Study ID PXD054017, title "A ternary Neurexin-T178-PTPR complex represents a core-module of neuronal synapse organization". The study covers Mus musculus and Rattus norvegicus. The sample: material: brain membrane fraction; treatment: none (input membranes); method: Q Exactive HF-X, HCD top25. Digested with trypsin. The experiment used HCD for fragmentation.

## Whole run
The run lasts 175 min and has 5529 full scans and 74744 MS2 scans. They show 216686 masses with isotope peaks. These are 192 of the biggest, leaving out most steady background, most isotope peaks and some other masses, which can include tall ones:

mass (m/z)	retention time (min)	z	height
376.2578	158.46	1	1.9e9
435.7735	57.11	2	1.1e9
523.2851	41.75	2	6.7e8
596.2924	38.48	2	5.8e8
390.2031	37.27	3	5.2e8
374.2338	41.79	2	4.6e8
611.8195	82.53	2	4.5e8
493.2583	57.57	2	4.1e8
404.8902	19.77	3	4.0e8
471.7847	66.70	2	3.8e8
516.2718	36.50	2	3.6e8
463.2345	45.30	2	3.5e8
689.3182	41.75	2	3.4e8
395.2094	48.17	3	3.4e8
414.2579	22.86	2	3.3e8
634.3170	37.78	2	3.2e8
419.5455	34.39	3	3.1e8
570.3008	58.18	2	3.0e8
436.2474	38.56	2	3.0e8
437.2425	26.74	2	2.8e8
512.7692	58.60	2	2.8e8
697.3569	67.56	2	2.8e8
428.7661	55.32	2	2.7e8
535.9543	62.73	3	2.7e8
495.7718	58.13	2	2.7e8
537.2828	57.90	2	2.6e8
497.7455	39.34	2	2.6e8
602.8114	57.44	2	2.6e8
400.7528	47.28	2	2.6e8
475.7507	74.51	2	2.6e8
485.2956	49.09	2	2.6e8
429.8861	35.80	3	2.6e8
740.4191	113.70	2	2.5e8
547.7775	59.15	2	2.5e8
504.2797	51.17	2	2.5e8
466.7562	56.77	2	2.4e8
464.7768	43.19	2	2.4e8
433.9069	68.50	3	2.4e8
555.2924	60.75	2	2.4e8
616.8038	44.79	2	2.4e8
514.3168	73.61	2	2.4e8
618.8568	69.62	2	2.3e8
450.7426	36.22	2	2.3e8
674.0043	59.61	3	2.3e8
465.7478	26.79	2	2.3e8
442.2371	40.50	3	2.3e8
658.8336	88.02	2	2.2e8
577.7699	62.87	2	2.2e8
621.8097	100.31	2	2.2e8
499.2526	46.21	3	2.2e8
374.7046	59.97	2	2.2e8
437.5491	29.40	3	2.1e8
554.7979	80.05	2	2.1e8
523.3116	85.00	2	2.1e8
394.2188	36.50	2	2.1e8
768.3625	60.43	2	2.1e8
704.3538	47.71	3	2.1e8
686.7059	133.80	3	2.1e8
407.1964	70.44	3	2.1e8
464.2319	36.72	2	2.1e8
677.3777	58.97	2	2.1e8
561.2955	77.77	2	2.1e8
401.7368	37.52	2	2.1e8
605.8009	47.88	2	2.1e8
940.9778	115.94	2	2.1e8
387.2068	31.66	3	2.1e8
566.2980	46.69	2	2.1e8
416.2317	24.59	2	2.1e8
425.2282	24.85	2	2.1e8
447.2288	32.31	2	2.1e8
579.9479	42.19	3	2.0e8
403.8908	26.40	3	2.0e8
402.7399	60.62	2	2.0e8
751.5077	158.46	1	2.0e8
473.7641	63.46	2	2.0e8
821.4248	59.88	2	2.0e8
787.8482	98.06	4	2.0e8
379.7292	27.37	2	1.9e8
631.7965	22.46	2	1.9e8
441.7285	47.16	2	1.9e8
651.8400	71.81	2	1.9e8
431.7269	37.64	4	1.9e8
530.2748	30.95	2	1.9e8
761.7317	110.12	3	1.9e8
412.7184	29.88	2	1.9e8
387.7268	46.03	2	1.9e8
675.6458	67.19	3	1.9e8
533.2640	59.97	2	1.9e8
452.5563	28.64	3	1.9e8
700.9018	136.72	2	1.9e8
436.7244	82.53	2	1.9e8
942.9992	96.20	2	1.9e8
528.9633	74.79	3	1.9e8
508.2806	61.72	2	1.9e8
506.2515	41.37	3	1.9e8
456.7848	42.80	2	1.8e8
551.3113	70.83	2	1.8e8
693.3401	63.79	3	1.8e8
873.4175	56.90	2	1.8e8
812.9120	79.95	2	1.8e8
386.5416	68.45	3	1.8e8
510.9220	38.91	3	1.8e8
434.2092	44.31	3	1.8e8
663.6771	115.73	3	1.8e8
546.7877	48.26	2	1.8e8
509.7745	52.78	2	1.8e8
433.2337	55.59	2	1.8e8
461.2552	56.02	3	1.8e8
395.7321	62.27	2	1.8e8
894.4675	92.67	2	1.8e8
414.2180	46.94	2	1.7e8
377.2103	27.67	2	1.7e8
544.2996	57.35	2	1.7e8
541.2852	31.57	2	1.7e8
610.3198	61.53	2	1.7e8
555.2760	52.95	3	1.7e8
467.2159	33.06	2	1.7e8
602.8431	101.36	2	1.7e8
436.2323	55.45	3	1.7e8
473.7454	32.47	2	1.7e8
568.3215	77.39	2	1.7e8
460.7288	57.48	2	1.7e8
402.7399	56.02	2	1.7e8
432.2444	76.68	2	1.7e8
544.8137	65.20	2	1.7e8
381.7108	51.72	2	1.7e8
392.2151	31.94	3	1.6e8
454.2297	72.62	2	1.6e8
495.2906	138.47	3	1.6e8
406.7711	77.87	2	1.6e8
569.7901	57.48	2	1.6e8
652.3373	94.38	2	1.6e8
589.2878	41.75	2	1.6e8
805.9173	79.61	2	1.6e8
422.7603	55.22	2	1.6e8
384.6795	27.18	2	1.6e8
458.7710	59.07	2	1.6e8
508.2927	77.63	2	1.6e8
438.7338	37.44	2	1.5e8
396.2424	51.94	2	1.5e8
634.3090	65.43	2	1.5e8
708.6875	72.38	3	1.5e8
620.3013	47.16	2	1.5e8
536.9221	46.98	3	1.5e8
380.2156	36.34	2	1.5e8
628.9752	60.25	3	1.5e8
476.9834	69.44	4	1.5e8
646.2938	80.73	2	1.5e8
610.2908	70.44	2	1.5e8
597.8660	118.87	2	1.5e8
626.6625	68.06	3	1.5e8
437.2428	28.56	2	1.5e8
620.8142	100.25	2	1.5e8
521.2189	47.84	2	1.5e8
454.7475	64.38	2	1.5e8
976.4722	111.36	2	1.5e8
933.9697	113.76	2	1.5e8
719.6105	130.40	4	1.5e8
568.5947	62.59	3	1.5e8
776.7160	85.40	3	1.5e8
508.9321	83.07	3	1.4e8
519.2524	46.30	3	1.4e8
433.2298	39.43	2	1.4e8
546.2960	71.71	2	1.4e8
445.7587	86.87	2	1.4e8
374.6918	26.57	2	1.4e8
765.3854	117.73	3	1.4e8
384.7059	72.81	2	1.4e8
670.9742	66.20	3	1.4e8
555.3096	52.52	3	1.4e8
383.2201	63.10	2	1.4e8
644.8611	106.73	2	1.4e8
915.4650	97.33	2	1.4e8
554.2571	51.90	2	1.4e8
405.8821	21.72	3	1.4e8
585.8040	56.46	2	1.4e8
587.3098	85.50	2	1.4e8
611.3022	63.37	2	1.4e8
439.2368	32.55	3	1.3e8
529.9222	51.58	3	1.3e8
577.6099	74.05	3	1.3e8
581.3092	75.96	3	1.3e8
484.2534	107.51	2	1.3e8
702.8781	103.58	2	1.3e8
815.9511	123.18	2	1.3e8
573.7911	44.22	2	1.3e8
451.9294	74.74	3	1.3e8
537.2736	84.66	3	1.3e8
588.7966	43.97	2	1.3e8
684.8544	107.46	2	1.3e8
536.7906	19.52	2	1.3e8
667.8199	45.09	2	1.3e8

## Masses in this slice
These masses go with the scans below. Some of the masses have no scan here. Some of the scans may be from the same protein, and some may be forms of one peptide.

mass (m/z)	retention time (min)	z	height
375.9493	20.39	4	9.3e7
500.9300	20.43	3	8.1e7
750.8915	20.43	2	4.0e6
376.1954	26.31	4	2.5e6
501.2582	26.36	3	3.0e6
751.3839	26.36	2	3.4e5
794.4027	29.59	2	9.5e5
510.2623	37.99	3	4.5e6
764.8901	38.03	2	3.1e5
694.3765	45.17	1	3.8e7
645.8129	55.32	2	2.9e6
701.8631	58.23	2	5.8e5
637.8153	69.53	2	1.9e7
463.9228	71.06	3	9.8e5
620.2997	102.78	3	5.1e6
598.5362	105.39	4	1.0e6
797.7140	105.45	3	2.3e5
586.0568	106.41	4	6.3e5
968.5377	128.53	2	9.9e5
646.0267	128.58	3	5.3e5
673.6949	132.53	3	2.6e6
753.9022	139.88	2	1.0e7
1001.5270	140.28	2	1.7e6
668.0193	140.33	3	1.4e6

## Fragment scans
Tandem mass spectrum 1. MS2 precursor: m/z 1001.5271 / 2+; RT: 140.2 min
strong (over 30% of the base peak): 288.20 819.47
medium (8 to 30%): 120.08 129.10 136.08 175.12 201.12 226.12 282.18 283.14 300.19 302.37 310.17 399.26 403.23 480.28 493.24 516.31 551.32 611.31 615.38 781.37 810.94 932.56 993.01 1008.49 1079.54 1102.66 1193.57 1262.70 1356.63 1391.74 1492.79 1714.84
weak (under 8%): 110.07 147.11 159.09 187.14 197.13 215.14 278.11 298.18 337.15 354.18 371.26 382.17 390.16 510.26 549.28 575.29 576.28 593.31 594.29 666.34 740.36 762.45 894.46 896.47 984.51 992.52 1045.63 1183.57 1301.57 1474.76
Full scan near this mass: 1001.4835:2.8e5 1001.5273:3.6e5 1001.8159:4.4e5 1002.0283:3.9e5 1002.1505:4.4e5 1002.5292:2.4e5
Explained peaks:
y1 +R	175.12
y2 +L	288.20
y3 +D	403.23
y4 +L	516.31
y5 +V	615.38
y6 +F	762.45
y7 +G	819.47
y8 +L	932.56
y9 +L	1045.63
y10 +G	1102.66
y11 +C(+57.02)	1262.70
y12 +E	1391.74
y13 +T	1492.79
y14++ +K	810.94
y16++ +GN	896.47
b4	382.17
b5 +K	510.26
b6 +T	611.31
b7 +E	740.36
b11	1183.57
b16	1714.84
y13-H2O	1474.76
b5-NH3	493.24
b6-H2O	593.31
b6-NH3	594.29
a4	354.18
precursor-H2O++	992.52
precursor-NH3++	993.01
immonium F	120.08
First choice: (-17.03)-QVGNKTEC(+57.02)GLLGFVLDLR (99%)
Probable second peptide in the scan: ISVVWNDDDSSTLTIYNANIDDAGIYK, 3+, precursor 1001.48. Ions: y1 147.11, b2 201.12, b3 300.19, y2 310.17, b4 399.26, y4 480.28, y5 551.32, y6 666.34, y7 781.37, y8 894.46, y9 1008.49, y10 1079.54, y11 1193.57, y12 1356.63

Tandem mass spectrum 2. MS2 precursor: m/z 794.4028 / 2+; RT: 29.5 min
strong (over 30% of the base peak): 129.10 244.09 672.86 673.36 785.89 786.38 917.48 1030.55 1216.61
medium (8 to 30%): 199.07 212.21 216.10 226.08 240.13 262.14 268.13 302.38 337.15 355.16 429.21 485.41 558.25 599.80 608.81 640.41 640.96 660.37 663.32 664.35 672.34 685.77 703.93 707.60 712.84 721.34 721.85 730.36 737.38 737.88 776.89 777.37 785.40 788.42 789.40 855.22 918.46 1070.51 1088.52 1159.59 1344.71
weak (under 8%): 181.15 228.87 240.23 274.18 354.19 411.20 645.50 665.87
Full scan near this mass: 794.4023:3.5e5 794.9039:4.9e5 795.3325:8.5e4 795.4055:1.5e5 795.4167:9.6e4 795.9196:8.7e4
Explained peaks:
y2 +DK	262.14
y5 +ERI	660.37
y6 +Q	788.42
y7 +E	917.48
y8 +I	1030.55
y9 +E	1159.59
y10 +G	1216.61
y10++	608.81
y11 +K	1344.71
y11++	672.86
y12++ +E	737.38
b2 +NE	244.09
b4 +KG	429.21
b5 +E	558.25
b12++	721.34
y1-H2O	129.10
y10-H2O++	599.80
y11-NH3++	664.35
b2-H2O	226.08
b3-NH3	355.16
b4-H2O	411.20
b12-NH3++	712.84
a2	216.10
precursor-H2O++	785.40
precursor-NH3++	785.89
y11++ iso1	673.36
b12++ iso1	721.85
y12++ iso1	737.88
precursor-NH3++ iso1	786.38
y7 iso1	918.46
First choice: NEKGEIEQERIDK (50%); NEKGEIEQERLDK (50%)

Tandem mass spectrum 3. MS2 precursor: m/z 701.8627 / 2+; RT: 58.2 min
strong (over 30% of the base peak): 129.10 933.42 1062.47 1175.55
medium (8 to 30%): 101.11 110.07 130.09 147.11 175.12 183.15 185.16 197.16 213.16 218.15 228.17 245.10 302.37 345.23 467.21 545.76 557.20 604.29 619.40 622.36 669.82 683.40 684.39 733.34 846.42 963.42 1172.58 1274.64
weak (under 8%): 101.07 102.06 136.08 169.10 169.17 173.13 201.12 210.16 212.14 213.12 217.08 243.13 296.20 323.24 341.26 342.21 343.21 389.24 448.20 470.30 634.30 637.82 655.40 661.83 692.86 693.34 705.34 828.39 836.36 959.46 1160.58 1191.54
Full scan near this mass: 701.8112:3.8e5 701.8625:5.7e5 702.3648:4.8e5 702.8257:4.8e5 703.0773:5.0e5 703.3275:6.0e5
Explained peaks: nothing assigned
First choice: not identified

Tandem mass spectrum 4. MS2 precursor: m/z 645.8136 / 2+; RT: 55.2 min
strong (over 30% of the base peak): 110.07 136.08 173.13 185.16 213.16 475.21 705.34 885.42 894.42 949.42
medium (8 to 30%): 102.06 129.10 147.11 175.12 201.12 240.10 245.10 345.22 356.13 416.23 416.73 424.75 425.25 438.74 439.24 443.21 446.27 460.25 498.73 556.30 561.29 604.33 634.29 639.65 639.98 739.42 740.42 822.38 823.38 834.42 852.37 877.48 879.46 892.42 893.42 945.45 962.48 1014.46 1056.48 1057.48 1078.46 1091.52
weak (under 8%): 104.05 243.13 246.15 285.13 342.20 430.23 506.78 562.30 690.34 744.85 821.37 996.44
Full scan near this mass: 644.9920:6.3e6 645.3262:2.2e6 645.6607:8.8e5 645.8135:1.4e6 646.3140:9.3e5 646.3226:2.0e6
Explained peaks:
y1 +R	175.12
y3 +GL	345.22
y4 +D	460.25
y5 +C(+71.04)	634.29
y6 +A	705.34
y7 +M(+15.99)	852.37
y8 +P	949.42
y8++	475.21
y9 +E	1078.46
b2 +VI	213.16
b3 +E	342.20
y8-CH4SO	885.42
y8-CH4SO++	443.21
y9-CH4SO	1014.46
a2	185.16
immonium E	102.06
immonium M	104.05
First choice: VIEPM(+15.99)AC(+71.04)DGLR (90%)

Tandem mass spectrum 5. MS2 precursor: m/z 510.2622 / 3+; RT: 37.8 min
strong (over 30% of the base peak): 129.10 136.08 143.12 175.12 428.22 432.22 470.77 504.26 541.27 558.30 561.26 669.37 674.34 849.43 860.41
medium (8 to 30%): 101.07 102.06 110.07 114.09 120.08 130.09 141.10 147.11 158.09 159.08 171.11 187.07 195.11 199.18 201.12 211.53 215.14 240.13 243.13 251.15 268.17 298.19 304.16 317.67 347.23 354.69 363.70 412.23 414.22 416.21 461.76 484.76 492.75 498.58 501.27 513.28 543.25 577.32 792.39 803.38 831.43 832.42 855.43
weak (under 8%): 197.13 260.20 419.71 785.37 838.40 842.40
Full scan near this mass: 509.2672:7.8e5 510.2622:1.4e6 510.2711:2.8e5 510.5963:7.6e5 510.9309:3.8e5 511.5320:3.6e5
Explained peaks:
y1 +R	175.12
y2 +E	304.16
y3 +Q	432.22
y4 +E	561.26
y5 +I	674.34
y6 +E	803.38
y7 +G	860.41
b2 +(+27.99)-IR	298.19
b3 +N	412.23
b4 +E	541.27
b5 +K	669.37
b6++ +G	363.70
b7 +E	855.43
b7++	428.22
b8++ +I	484.76
y1-NH3	158.09
y4-H2O	543.25
y6-H2O	785.37
y7-H2O	842.40
b6-H2O++	354.69
b7-NH3	838.40
b7-NH3++	419.71
a1	114.09
a4	513.28
precursor-H2O+++	504.26
internal GE-CO	159.08
internal GE	187.07
internal EI-CO	215.14
internal EI	243.13
immonium Q	101.07
immonium E	102.06
First choice: (+27.99)-IRNEKGEIEQER (90%)

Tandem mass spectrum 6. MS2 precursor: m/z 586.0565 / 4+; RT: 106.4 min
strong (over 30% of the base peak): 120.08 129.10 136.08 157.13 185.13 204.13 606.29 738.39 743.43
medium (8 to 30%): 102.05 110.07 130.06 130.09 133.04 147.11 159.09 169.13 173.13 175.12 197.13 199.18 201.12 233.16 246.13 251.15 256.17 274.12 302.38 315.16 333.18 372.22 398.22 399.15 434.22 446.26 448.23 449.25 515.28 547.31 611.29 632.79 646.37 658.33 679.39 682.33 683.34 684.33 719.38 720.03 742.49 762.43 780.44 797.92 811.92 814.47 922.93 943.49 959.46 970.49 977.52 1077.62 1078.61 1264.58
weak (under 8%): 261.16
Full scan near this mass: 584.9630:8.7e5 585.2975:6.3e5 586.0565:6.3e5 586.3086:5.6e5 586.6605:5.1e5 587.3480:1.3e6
Explained peaks:
y1 +K	147.11
y2 +G	204.13
y3 +E	333.18
y4 +L	446.26
y5 +C(+57.02)	606.29
y6 +L	719.38
y11	1264.58
y11++	632.79
y16++	922.93
y17+++ +K	658.33
b2 +AI	185.13
b3 +A	256.17
b10	1077.62
b14++	738.39
b15++ +F	811.92
y1-H2O	129.10
y1-NH3	130.09
y3-H2O	315.16
a2	157.13
internal FL-CO	233.16
internal LC(+57.02)-CO	246.13
internal FL	261.16
internal LC(+57.02)	274.12
internal PGED	399.15
immonium E	102.05
immonium H	110.07
immonium F	120.08
immonium C(cam)	133.04
First choice: AIAIKC(+57.02)GIIHPGEDFLC(+57.02)LEGK (99%)
Probable second peptide in the scan: IHFPLATYAPVISAEK, 3+, precursor 586.33. Ions: b2 251.15, b3 398.22, y4 434.22, y5 547.31, y6 646.37, b6 679.39, y7 743.43, b7 780.44, y8 814.47, b8 943.49, y9 977.52

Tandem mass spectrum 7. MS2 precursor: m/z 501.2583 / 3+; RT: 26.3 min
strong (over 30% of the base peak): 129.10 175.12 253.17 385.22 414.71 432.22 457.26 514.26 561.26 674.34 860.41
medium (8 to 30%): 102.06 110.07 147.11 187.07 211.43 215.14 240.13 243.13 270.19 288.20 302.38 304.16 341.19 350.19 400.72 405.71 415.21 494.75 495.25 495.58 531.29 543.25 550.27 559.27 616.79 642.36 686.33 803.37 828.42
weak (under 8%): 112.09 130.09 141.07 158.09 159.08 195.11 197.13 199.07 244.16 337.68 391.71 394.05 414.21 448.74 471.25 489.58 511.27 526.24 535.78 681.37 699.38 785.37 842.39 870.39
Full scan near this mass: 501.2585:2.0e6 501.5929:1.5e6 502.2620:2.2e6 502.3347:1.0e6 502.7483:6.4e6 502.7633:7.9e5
Relative to scan 5, the neutral mass is about 27.01 Da lighter. Recurring here: that scan's y1, y2, y3, y4, y5 and y7. Moved by the same mass, divided by the ion's charge: scan 5's b3 to 385.22, b4 to 514.26, b5 to 642.36, b6++ to 350.19, b7 to 828.42.
Explained peaks:
y1 +R	175.12
y2 +E	304.16
y3 +Q	432.22
y4 +E	561.26
y5 +I	674.34
y5++	337.68
y7 +GE	860.41
y8++ +K	494.75
y9++ +E	559.27
y10++ +N(+0.98)	616.79
b2 +IR	270.19
b3 +N(+0.98)	385.22
b4 +E	514.26
b5 +K	642.36
b6 +G	699.38
b6++	350.19
b7 +E	828.42
b7++	414.71
b8++ +I	471.25
b9++ +E	535.78
y1-NH3	158.09
y3-H2O	414.21
y4-H2O	543.25
y6-H2O	785.37
y7-H2O	842.39
y9-H2O++	550.27
y11-NH3++	686.33
b2-NH3	253.17
b6-H2O	681.37
b6-H2O++	341.19
b7-H2O++	405.71
precursor-H2O+++	495.25
precursor-NH3+++	495.58
internal GE-CO	159.08
internal GE	187.07
internal EI-CO	215.14
internal EI	243.13
immonium E	102.06
immonium R-NH3	112.09
b7++ iso1	415.21
First choice: IRN(+0.98)EKGEIEQER (99%)

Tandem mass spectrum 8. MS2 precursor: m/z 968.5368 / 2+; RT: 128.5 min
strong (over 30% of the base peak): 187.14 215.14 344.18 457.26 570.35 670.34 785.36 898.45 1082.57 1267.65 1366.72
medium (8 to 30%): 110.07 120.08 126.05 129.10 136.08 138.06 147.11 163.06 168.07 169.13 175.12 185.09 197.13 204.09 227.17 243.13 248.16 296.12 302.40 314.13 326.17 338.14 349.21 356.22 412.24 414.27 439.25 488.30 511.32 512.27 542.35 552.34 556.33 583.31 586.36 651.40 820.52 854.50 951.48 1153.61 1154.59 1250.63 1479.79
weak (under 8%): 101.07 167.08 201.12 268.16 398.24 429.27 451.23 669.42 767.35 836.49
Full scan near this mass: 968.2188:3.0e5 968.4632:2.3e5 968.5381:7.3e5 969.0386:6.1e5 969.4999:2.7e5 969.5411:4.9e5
Explained peaks:
y1 +K	147.11
y2 +T	248.16
y3 +T	349.21
y4 +Y	512.27
y5 +A	583.31
y6 +S	670.34
y7 +N(+0.98)	785.36
y8 +I	898.45
y10 +IA	1082.57
y11 +A	1153.61
y12 +N	1267.65
y13 +V	1366.72
y14 +L	1479.79
b2 +TL	215.14
b3 +E	344.18
b4 +L	457.26
b5 +L	570.35
b6 +V	669.42
b8 +NA	854.50
y1-H2O	129.10
y7-H2O	767.35
y9-H2O	951.48
y12-NH3	1250.63
b2-H2O	197.13
b3-H2O	326.17
b4-H2O	439.25
b5-H2O	552.34
b6-H2O	651.40
b8-H2O	836.49
a2	187.14
a4	429.27
a5	542.35
internal LL	227.17
internal LE	243.13
internal LEL	356.22
internal LVNA	398.24
immonium Y	136.08
y11 iso1	1154.59
First choice: TLELLVNAIAIN(+0.98)SAYTTK (99%)

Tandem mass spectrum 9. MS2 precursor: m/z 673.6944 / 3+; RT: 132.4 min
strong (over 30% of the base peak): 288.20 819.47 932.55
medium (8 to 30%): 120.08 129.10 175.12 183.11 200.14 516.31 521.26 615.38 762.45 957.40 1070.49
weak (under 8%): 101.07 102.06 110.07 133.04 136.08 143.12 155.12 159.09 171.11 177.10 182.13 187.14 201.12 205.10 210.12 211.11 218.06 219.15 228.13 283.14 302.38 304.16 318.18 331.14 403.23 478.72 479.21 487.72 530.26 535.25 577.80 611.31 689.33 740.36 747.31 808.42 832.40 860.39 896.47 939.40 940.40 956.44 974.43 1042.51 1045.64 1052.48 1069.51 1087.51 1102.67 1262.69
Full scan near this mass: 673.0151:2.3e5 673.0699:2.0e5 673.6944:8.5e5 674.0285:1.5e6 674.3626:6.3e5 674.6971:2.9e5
Compared with scan 1, this peptide measures about 17.02 Da heavier. The peaks in common include that scan's y4, y5, y6, y7, y8, y9, y11 and y16++.
Explained peaks:
y1 +R	175.12
y2 +L	288.20
y3 +D	403.23
y4 +L	516.31
y5 +V	615.38
y6 +F	762.45
y7 +G	819.47
y8 +L	932.55
y9 +L	1045.64
y11 +C(+57.02)G	1262.69
y16++	896.47
b2 +QV	228.13
b9	974.43
b9++	487.72
b2-H2O	210.12
b2-NH3	211.11
b6-NH3	611.31
b7-NH3	740.36
b9-NH3	957.40
b9-H2O++	478.72
b10-H2O	1069.51
b10-NH3	1070.49
b10-H2O++	535.25
a1	101.07
a2	200.14
internal GL-CO	143.12
internal GL	171.11
internal GF-CO	177.10
internal GF	205.10
internal C(+57.02)G	218.06
internal GFV	304.16
internal LGF	318.18
internal C(+57.02)GL	331.14
immonium E	102.06
immonium F	120.08
immonium C(cam)	133.04
b9-H2O++ iso1	479.21
First choice: QVGNKTEC(+57.02)GLLGFVLDLR (99%)

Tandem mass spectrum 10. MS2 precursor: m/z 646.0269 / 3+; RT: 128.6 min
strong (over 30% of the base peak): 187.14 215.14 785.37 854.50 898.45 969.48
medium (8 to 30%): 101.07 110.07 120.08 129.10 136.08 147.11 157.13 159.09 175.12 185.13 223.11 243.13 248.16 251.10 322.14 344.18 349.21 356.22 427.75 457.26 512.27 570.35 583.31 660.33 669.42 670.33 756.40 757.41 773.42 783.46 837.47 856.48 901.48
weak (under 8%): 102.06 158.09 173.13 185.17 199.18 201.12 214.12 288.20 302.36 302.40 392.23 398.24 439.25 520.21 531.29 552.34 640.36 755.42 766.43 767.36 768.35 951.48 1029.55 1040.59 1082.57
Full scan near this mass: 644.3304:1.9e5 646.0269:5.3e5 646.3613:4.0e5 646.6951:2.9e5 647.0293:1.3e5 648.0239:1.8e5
The same neutral mass as scan 8, at another charge and at about the same time. Shared peaks include scan 8's y2, y3, y4, y5, y6, y7, y8 and y10.
Explained peaks:
y1 +K	147.11
y2 +T	248.16
y3 +T	349.21
y4 +Y	512.27
y5 +A	583.31
y6 +S	670.33
y7 +N(+0.98)	785.37
y8 +I	898.45
y9 +A	969.48
y10 +I	1082.57
b2 +TL	215.14
b3 +E	344.18
b4 +L	457.26
b5 +L	570.35
b6 +V	669.42
b7 +N	783.46
b8 +A	854.50
y1-H2O	129.10
y7-H2O	767.36
y7-NH3	768.35
y9-H2O	951.48
b4-H2O	439.25
b5-H2O	552.34
b7-NH3	766.43
b8-NH3	837.47
a2	187.14
internal AI-CO	157.13
internal AI	185.13
internal VN	214.12
internal LE	243.13
internal SAY	322.14
internal LEL	356.22
internal LVNA	398.24
immonium E	102.06
immonium Y	136.08
First choice: TLELLVNAIAIN(+0.98)SAYTTK (99%)

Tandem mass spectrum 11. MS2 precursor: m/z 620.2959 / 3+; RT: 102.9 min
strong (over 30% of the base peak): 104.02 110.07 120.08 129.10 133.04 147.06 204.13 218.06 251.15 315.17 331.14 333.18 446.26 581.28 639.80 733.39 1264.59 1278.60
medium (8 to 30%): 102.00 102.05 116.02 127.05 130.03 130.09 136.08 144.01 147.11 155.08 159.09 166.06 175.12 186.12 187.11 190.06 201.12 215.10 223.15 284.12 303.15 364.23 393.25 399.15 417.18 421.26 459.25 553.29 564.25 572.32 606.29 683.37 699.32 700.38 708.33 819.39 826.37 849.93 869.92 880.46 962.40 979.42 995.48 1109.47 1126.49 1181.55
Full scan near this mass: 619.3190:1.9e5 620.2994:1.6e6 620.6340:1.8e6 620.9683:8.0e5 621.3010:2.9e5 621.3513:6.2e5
Explained peaks:
y1 +K	147.11
y2 +G	204.13
y3 +E	333.18
y4 +L	446.26
y6 +LC(+71.04)	733.39
y7 +F	880.46
y8 +D	995.48
y10 +GE	1181.55
y11 +P	1278.60
y11++	639.80
y12++ +H	708.33
y15++ +GII	849.93
b2 +C(+57.02)G	218.06
b3 +I	331.14
b5 +IH	581.28
b9	979.42
b10 +F	1126.49
y1-H2O	129.10
y1-NH3	130.09
y2-H2O	186.12
y2-NH3	187.11
y3-H2O	315.17
y12-H2O++	699.32
a1	133.04
a2	190.06
a3	303.15
a5	553.29
internal PG	155.08
internal IH-CO	223.15
internal IH	251.15
internal PGE	284.12
internal IIH	364.23
internal PGED	399.15
internal C(+71.04)LE	417.18
internal GIIH	421.26
immonium E	102.05
immonium H	110.07
immonium F	120.08
First choice: C(+57.02)GIIHPGEDFLC(+71.04)LEGK (20%); C(+57.02)GILHPGEDFLC(+71.04)LEGK (20%)

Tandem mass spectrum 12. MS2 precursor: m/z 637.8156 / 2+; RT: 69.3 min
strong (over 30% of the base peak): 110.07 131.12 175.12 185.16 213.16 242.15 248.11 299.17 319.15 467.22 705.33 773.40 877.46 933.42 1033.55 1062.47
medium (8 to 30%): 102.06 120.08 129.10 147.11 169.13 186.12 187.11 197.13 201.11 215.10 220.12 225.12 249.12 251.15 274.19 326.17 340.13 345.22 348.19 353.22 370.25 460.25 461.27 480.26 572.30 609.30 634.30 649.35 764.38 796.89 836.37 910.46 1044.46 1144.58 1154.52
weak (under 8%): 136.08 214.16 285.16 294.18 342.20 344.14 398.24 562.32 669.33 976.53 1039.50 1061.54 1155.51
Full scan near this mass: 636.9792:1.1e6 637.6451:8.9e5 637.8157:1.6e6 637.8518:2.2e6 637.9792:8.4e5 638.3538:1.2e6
Relative to scan 4, this peptide measures about 16.00 Da lighter. Shared peaks include scan 4's b2, b3, y1, y3, y4, y5 and y6. Shifted by that mass, divided by the ion's charge: scan 4's y7 to 836.37, y8 to 933.42, y8++ to 467.22, y9 to 1062.47.
Explained peaks:
y1 +R	175.12
y3 +GL	345.22
y4 +D	460.25
y5 +C(+71.04)	634.30
y6 +A	705.33
y7 +M	836.37
y8 +P	933.42
y8++	467.22
y9 +E	1062.47
b2 +VI	213.16
b3 +E	342.20
y9-H2O	1044.46
a2	185.16
immonium E	102.06
First choice: VIEPMAC(+71.04)DGLR (90%)

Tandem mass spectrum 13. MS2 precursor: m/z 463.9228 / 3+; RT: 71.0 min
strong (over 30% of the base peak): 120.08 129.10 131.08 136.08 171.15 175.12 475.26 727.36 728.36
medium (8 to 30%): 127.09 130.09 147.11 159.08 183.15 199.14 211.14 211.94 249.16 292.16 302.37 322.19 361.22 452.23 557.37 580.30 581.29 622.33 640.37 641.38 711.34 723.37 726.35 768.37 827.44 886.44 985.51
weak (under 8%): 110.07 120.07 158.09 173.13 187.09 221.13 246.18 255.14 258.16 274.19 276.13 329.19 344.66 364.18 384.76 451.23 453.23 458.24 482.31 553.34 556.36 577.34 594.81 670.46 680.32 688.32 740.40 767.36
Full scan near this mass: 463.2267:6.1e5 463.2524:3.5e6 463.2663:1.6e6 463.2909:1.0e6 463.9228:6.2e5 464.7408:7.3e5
Explained peaks:
y1 +R	175.12
y2 +V	274.19
y3 +S	361.22
y4 +N	475.26
y5 +F	622.33
y6 +T	723.37
y7 +Y	886.44
y8 +V	985.51
y1-NH3	158.09
a2	249.16
internal VYT	364.18
immonium F	120.08
immonium Y	136.08
First choice: LYKVYTFNSVR (99%)

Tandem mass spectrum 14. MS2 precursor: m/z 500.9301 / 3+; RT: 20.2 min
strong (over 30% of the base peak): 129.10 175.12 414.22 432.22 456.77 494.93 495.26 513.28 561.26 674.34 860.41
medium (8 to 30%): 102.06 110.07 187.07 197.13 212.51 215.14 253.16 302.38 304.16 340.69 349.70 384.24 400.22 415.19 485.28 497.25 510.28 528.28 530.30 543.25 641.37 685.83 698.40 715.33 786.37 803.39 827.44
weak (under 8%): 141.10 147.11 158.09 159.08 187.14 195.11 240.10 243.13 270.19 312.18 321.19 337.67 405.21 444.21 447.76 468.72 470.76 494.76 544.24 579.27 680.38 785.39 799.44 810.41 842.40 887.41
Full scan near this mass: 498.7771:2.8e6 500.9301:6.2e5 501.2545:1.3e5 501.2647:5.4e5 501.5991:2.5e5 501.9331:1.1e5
Against scan 7, this peptide measures about 0.98 Da lighter. Recurring here: scan 7's y1, y2, y3, y4, y5, y5++, y7 and y8++. Shifted by that mass, divided by the ion's charge: that scan's b3 to 384.24, b4 to 513.28, b5 to 641.37, b6 to 698.40, b6++ to 349.70.
Explained peaks:
y1 +R	175.12
y2 +E	304.16
y3 +Q	432.22
y4 +E	561.26
y5 +I	674.34
y5++	337.67
y6 +E	803.39
y7 +G	860.41
y8++ +K	494.76
b2 +IR	270.19
b3 +N	384.24
b4 +E	513.28
b5 +K	641.37
b5++	321.19
b6 +G	698.40
b6++	349.70
b7 +E	827.44
b7++	414.22
b8++ +I	470.76
y1-NH3	158.09
y3-NH3	415.19
y4-H2O	543.25
y4-NH3	544.24
y6-H2O	785.39
y7-H2O	842.40
y11-NH3++	685.83
b2-NH3	253.16
b5-H2O++	312.18
b6-H2O	680.38
b6-H2O++	340.69
b7-NH3	810.41
b7-H2O++	405.21
a4	485.28
a7	799.44
precursor-H2O+++	494.93
precursor-NH3+++	495.26
internal GE-CO	159.08
internal GE	187.07
internal EI-CO	215.14
internal EI	243.13
internal EKGE	444.21
internal RNEK	528.28
immonium E	102.06
First choice: IRNEKGEIEQER (99%)

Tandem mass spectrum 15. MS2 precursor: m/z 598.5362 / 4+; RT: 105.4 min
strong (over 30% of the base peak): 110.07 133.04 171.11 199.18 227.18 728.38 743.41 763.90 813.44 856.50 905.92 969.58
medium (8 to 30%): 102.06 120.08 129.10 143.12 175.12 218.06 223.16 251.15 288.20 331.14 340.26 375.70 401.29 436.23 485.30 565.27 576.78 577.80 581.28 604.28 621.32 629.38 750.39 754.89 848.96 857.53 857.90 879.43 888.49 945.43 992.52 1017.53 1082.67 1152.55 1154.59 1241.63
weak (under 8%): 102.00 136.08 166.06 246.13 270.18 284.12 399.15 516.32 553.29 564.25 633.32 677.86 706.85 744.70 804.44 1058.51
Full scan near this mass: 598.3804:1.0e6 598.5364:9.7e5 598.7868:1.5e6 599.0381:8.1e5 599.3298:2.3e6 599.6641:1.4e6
Explained peaks:
y1 +R	175.12
y3 +FN	436.23
y4 +E	565.27
y6 +GK	750.39
y6++	375.70
y7 +E	879.43
y8 +L	992.52
y9 +C(+57.02)	1152.55
y9++	576.78
y10++ +L	633.32
y11++ +F	706.85
y15++	905.92
y15+++	604.28
b2 +C(+57.02)G	218.06
b3 +I	331.14
b5 +IH	581.28
a1	133.04
a5	553.29
internal PGE	284.12
internal PGED	399.15
immonium E	102.06
immonium H	110.07
immonium F	120.08
First choice: C(+57.02)GIIHPGEDFLC(+57.02)LEGKEFNR (99%)
Probable second peptide in the scan: ILILNNNLLR, 2+, precursor 598.38. Ions: b2 227.18, y2 288.20, b3 340.26, y3 401.29, y5 629.38, y6 743.41, y7 856.50, y8 969.58, y9 1082.67

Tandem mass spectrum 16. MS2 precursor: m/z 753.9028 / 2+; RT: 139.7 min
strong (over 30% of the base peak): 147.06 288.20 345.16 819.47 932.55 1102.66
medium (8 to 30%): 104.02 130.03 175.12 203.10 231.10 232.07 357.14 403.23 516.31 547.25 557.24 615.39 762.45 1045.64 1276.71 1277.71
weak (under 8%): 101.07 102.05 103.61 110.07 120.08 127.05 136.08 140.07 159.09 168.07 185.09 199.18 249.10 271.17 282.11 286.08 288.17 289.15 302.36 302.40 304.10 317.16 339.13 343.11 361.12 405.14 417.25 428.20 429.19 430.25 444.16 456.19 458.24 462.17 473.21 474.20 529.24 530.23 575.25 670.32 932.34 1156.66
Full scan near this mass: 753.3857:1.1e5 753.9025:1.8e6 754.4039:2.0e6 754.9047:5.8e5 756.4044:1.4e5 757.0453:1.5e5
Compared with scan 9, this peptide measures about 512.27 Da lighter. Shared peaks include scan 9's y2, y3, y4, y5, y6, y7, y8 and y9. Shifted by that mass: scan 9's b9 to 462.17 (b4 here).
Explained peaks:
y1 +R	175.12
y2 +L	288.20
y3 +D	403.23
y4 +L	516.31
y5 +V	615.39
y6 +F	762.45
y7 +G	819.47
y8 +L	932.55
y9 +L	1045.64
y10 +G	1102.66
y11 +C(+71.04)	1276.71
b2 +TE	231.10
b3 +C(+71.04)	405.14
b4 +G	462.17
b5 +L	575.25
y2-NH3	271.17
b4-H2O	444.16
b5-H2O	557.24
b6-H2O	670.32
a2	203.10
a5	547.25
internal C(+71.04)G	232.07
internal EC(+71.04)-H2O	286.08
internal EC(+71.04)	304.10
internal EC(+71.04)G-H2O	343.11
internal C(+71.04)GL	345.16
internal EC(+71.04)G	361.12
internal LGFV	417.25
internal C(+71.04)GLL	458.24
internal EC(+71.04)GL	474.20
immonium E	102.05
immonium F	120.08
y11 iso1	1277.71
First choice: TEC(+71.04)GLLGFVLDLR (90%)

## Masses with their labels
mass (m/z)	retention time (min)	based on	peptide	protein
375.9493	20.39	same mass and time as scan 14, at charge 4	IRNEKGEIEQER	Atp2b2 (or a close relative)
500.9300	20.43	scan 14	IRNEKGEIEQER	Atp2b2 (or a close relative)
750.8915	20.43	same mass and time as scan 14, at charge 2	IRNEKGEIEQER	Atp2b2 (or a close relative)
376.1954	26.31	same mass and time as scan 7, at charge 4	IRN(+0.98)EKGEIEQER	Atp2b2 (or a close relative)
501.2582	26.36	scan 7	IRN(+0.98)EKGEIEQER	Atp2b2 (or a close relative)
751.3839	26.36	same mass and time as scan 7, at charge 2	IRN(+0.98)EKGEIEQER	Atp2b2 (or a close relative)
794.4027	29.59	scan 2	NEKGEIEQERIDK (I or L uncertain)	Atp2b2 (or a close relative)
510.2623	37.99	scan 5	(+27.99)-IRNEKGEIEQER	Atp2b2 (or a close relative)
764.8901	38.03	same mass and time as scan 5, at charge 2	(+27.99)-IRNEKGEIEQER	Atp2b2 (or a close relative)
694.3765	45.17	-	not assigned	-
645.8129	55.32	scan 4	VIEPM(+15.99)AC(+71.04)DGLR	Atp2b2
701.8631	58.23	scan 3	not assigned	-
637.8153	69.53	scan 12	VIEPMAC(+71.04)DGLR	Atp2b2
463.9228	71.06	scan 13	LYKVYTFNSVR	Atp2b2 (or a close relative)
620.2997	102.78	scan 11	C(+57.02)GIIHPGEDFLC(+71.04)LEGK (only a guess)	Atp2b2 (or a close relative), if the peptide is right
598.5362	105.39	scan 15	C(+57.02)GIIHPGEDFLC(+57.02)LEGKEFNR	Atp2b2
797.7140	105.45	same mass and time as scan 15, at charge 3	C(+57.02)GIIHPGEDFLC(+57.02)LEGKEFNR	Atp2b2
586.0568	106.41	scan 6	AIAIKC(+57.02)GIIHPGEDFLC(+57.02)LEGK	Atp2b2
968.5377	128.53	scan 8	TLELLVNAIAIN(+0.98)SAYTTK	Atp2b2
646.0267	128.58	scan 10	TLELLVNAIAIN(+0.98)SAYTTK	Atp2b2
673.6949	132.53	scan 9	QVGNKTEC(+57.02)GLLGFVLDLR	Atp2b2
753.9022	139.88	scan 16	TEC(+71.04)GLLGFVLDLR	Atp2b2
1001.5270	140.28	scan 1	(-17.03)-QVGNKTEC(+57.02)GLLGFVLDLR	Atp2b2
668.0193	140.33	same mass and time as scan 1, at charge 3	(-17.03)-QVGNKTEC(+57.02)GLLGFVLDLR	Atp2b2

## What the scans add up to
- Scans 1, 2, 4, 5, 6, 7, 8, 9, 10, 12, 13, 14, 15 and 16: 9 peptides of Plasma membrane calcium-transporting ATPase 2 (Atp2b2, Q9R0K7). These scans cover residues 489-506, 519-536, 551-561, 615-625, 695-719 and 721-735 of its 1198 residues. 3 of the peptides could also come from a close relative. Scan 11 may belong here too.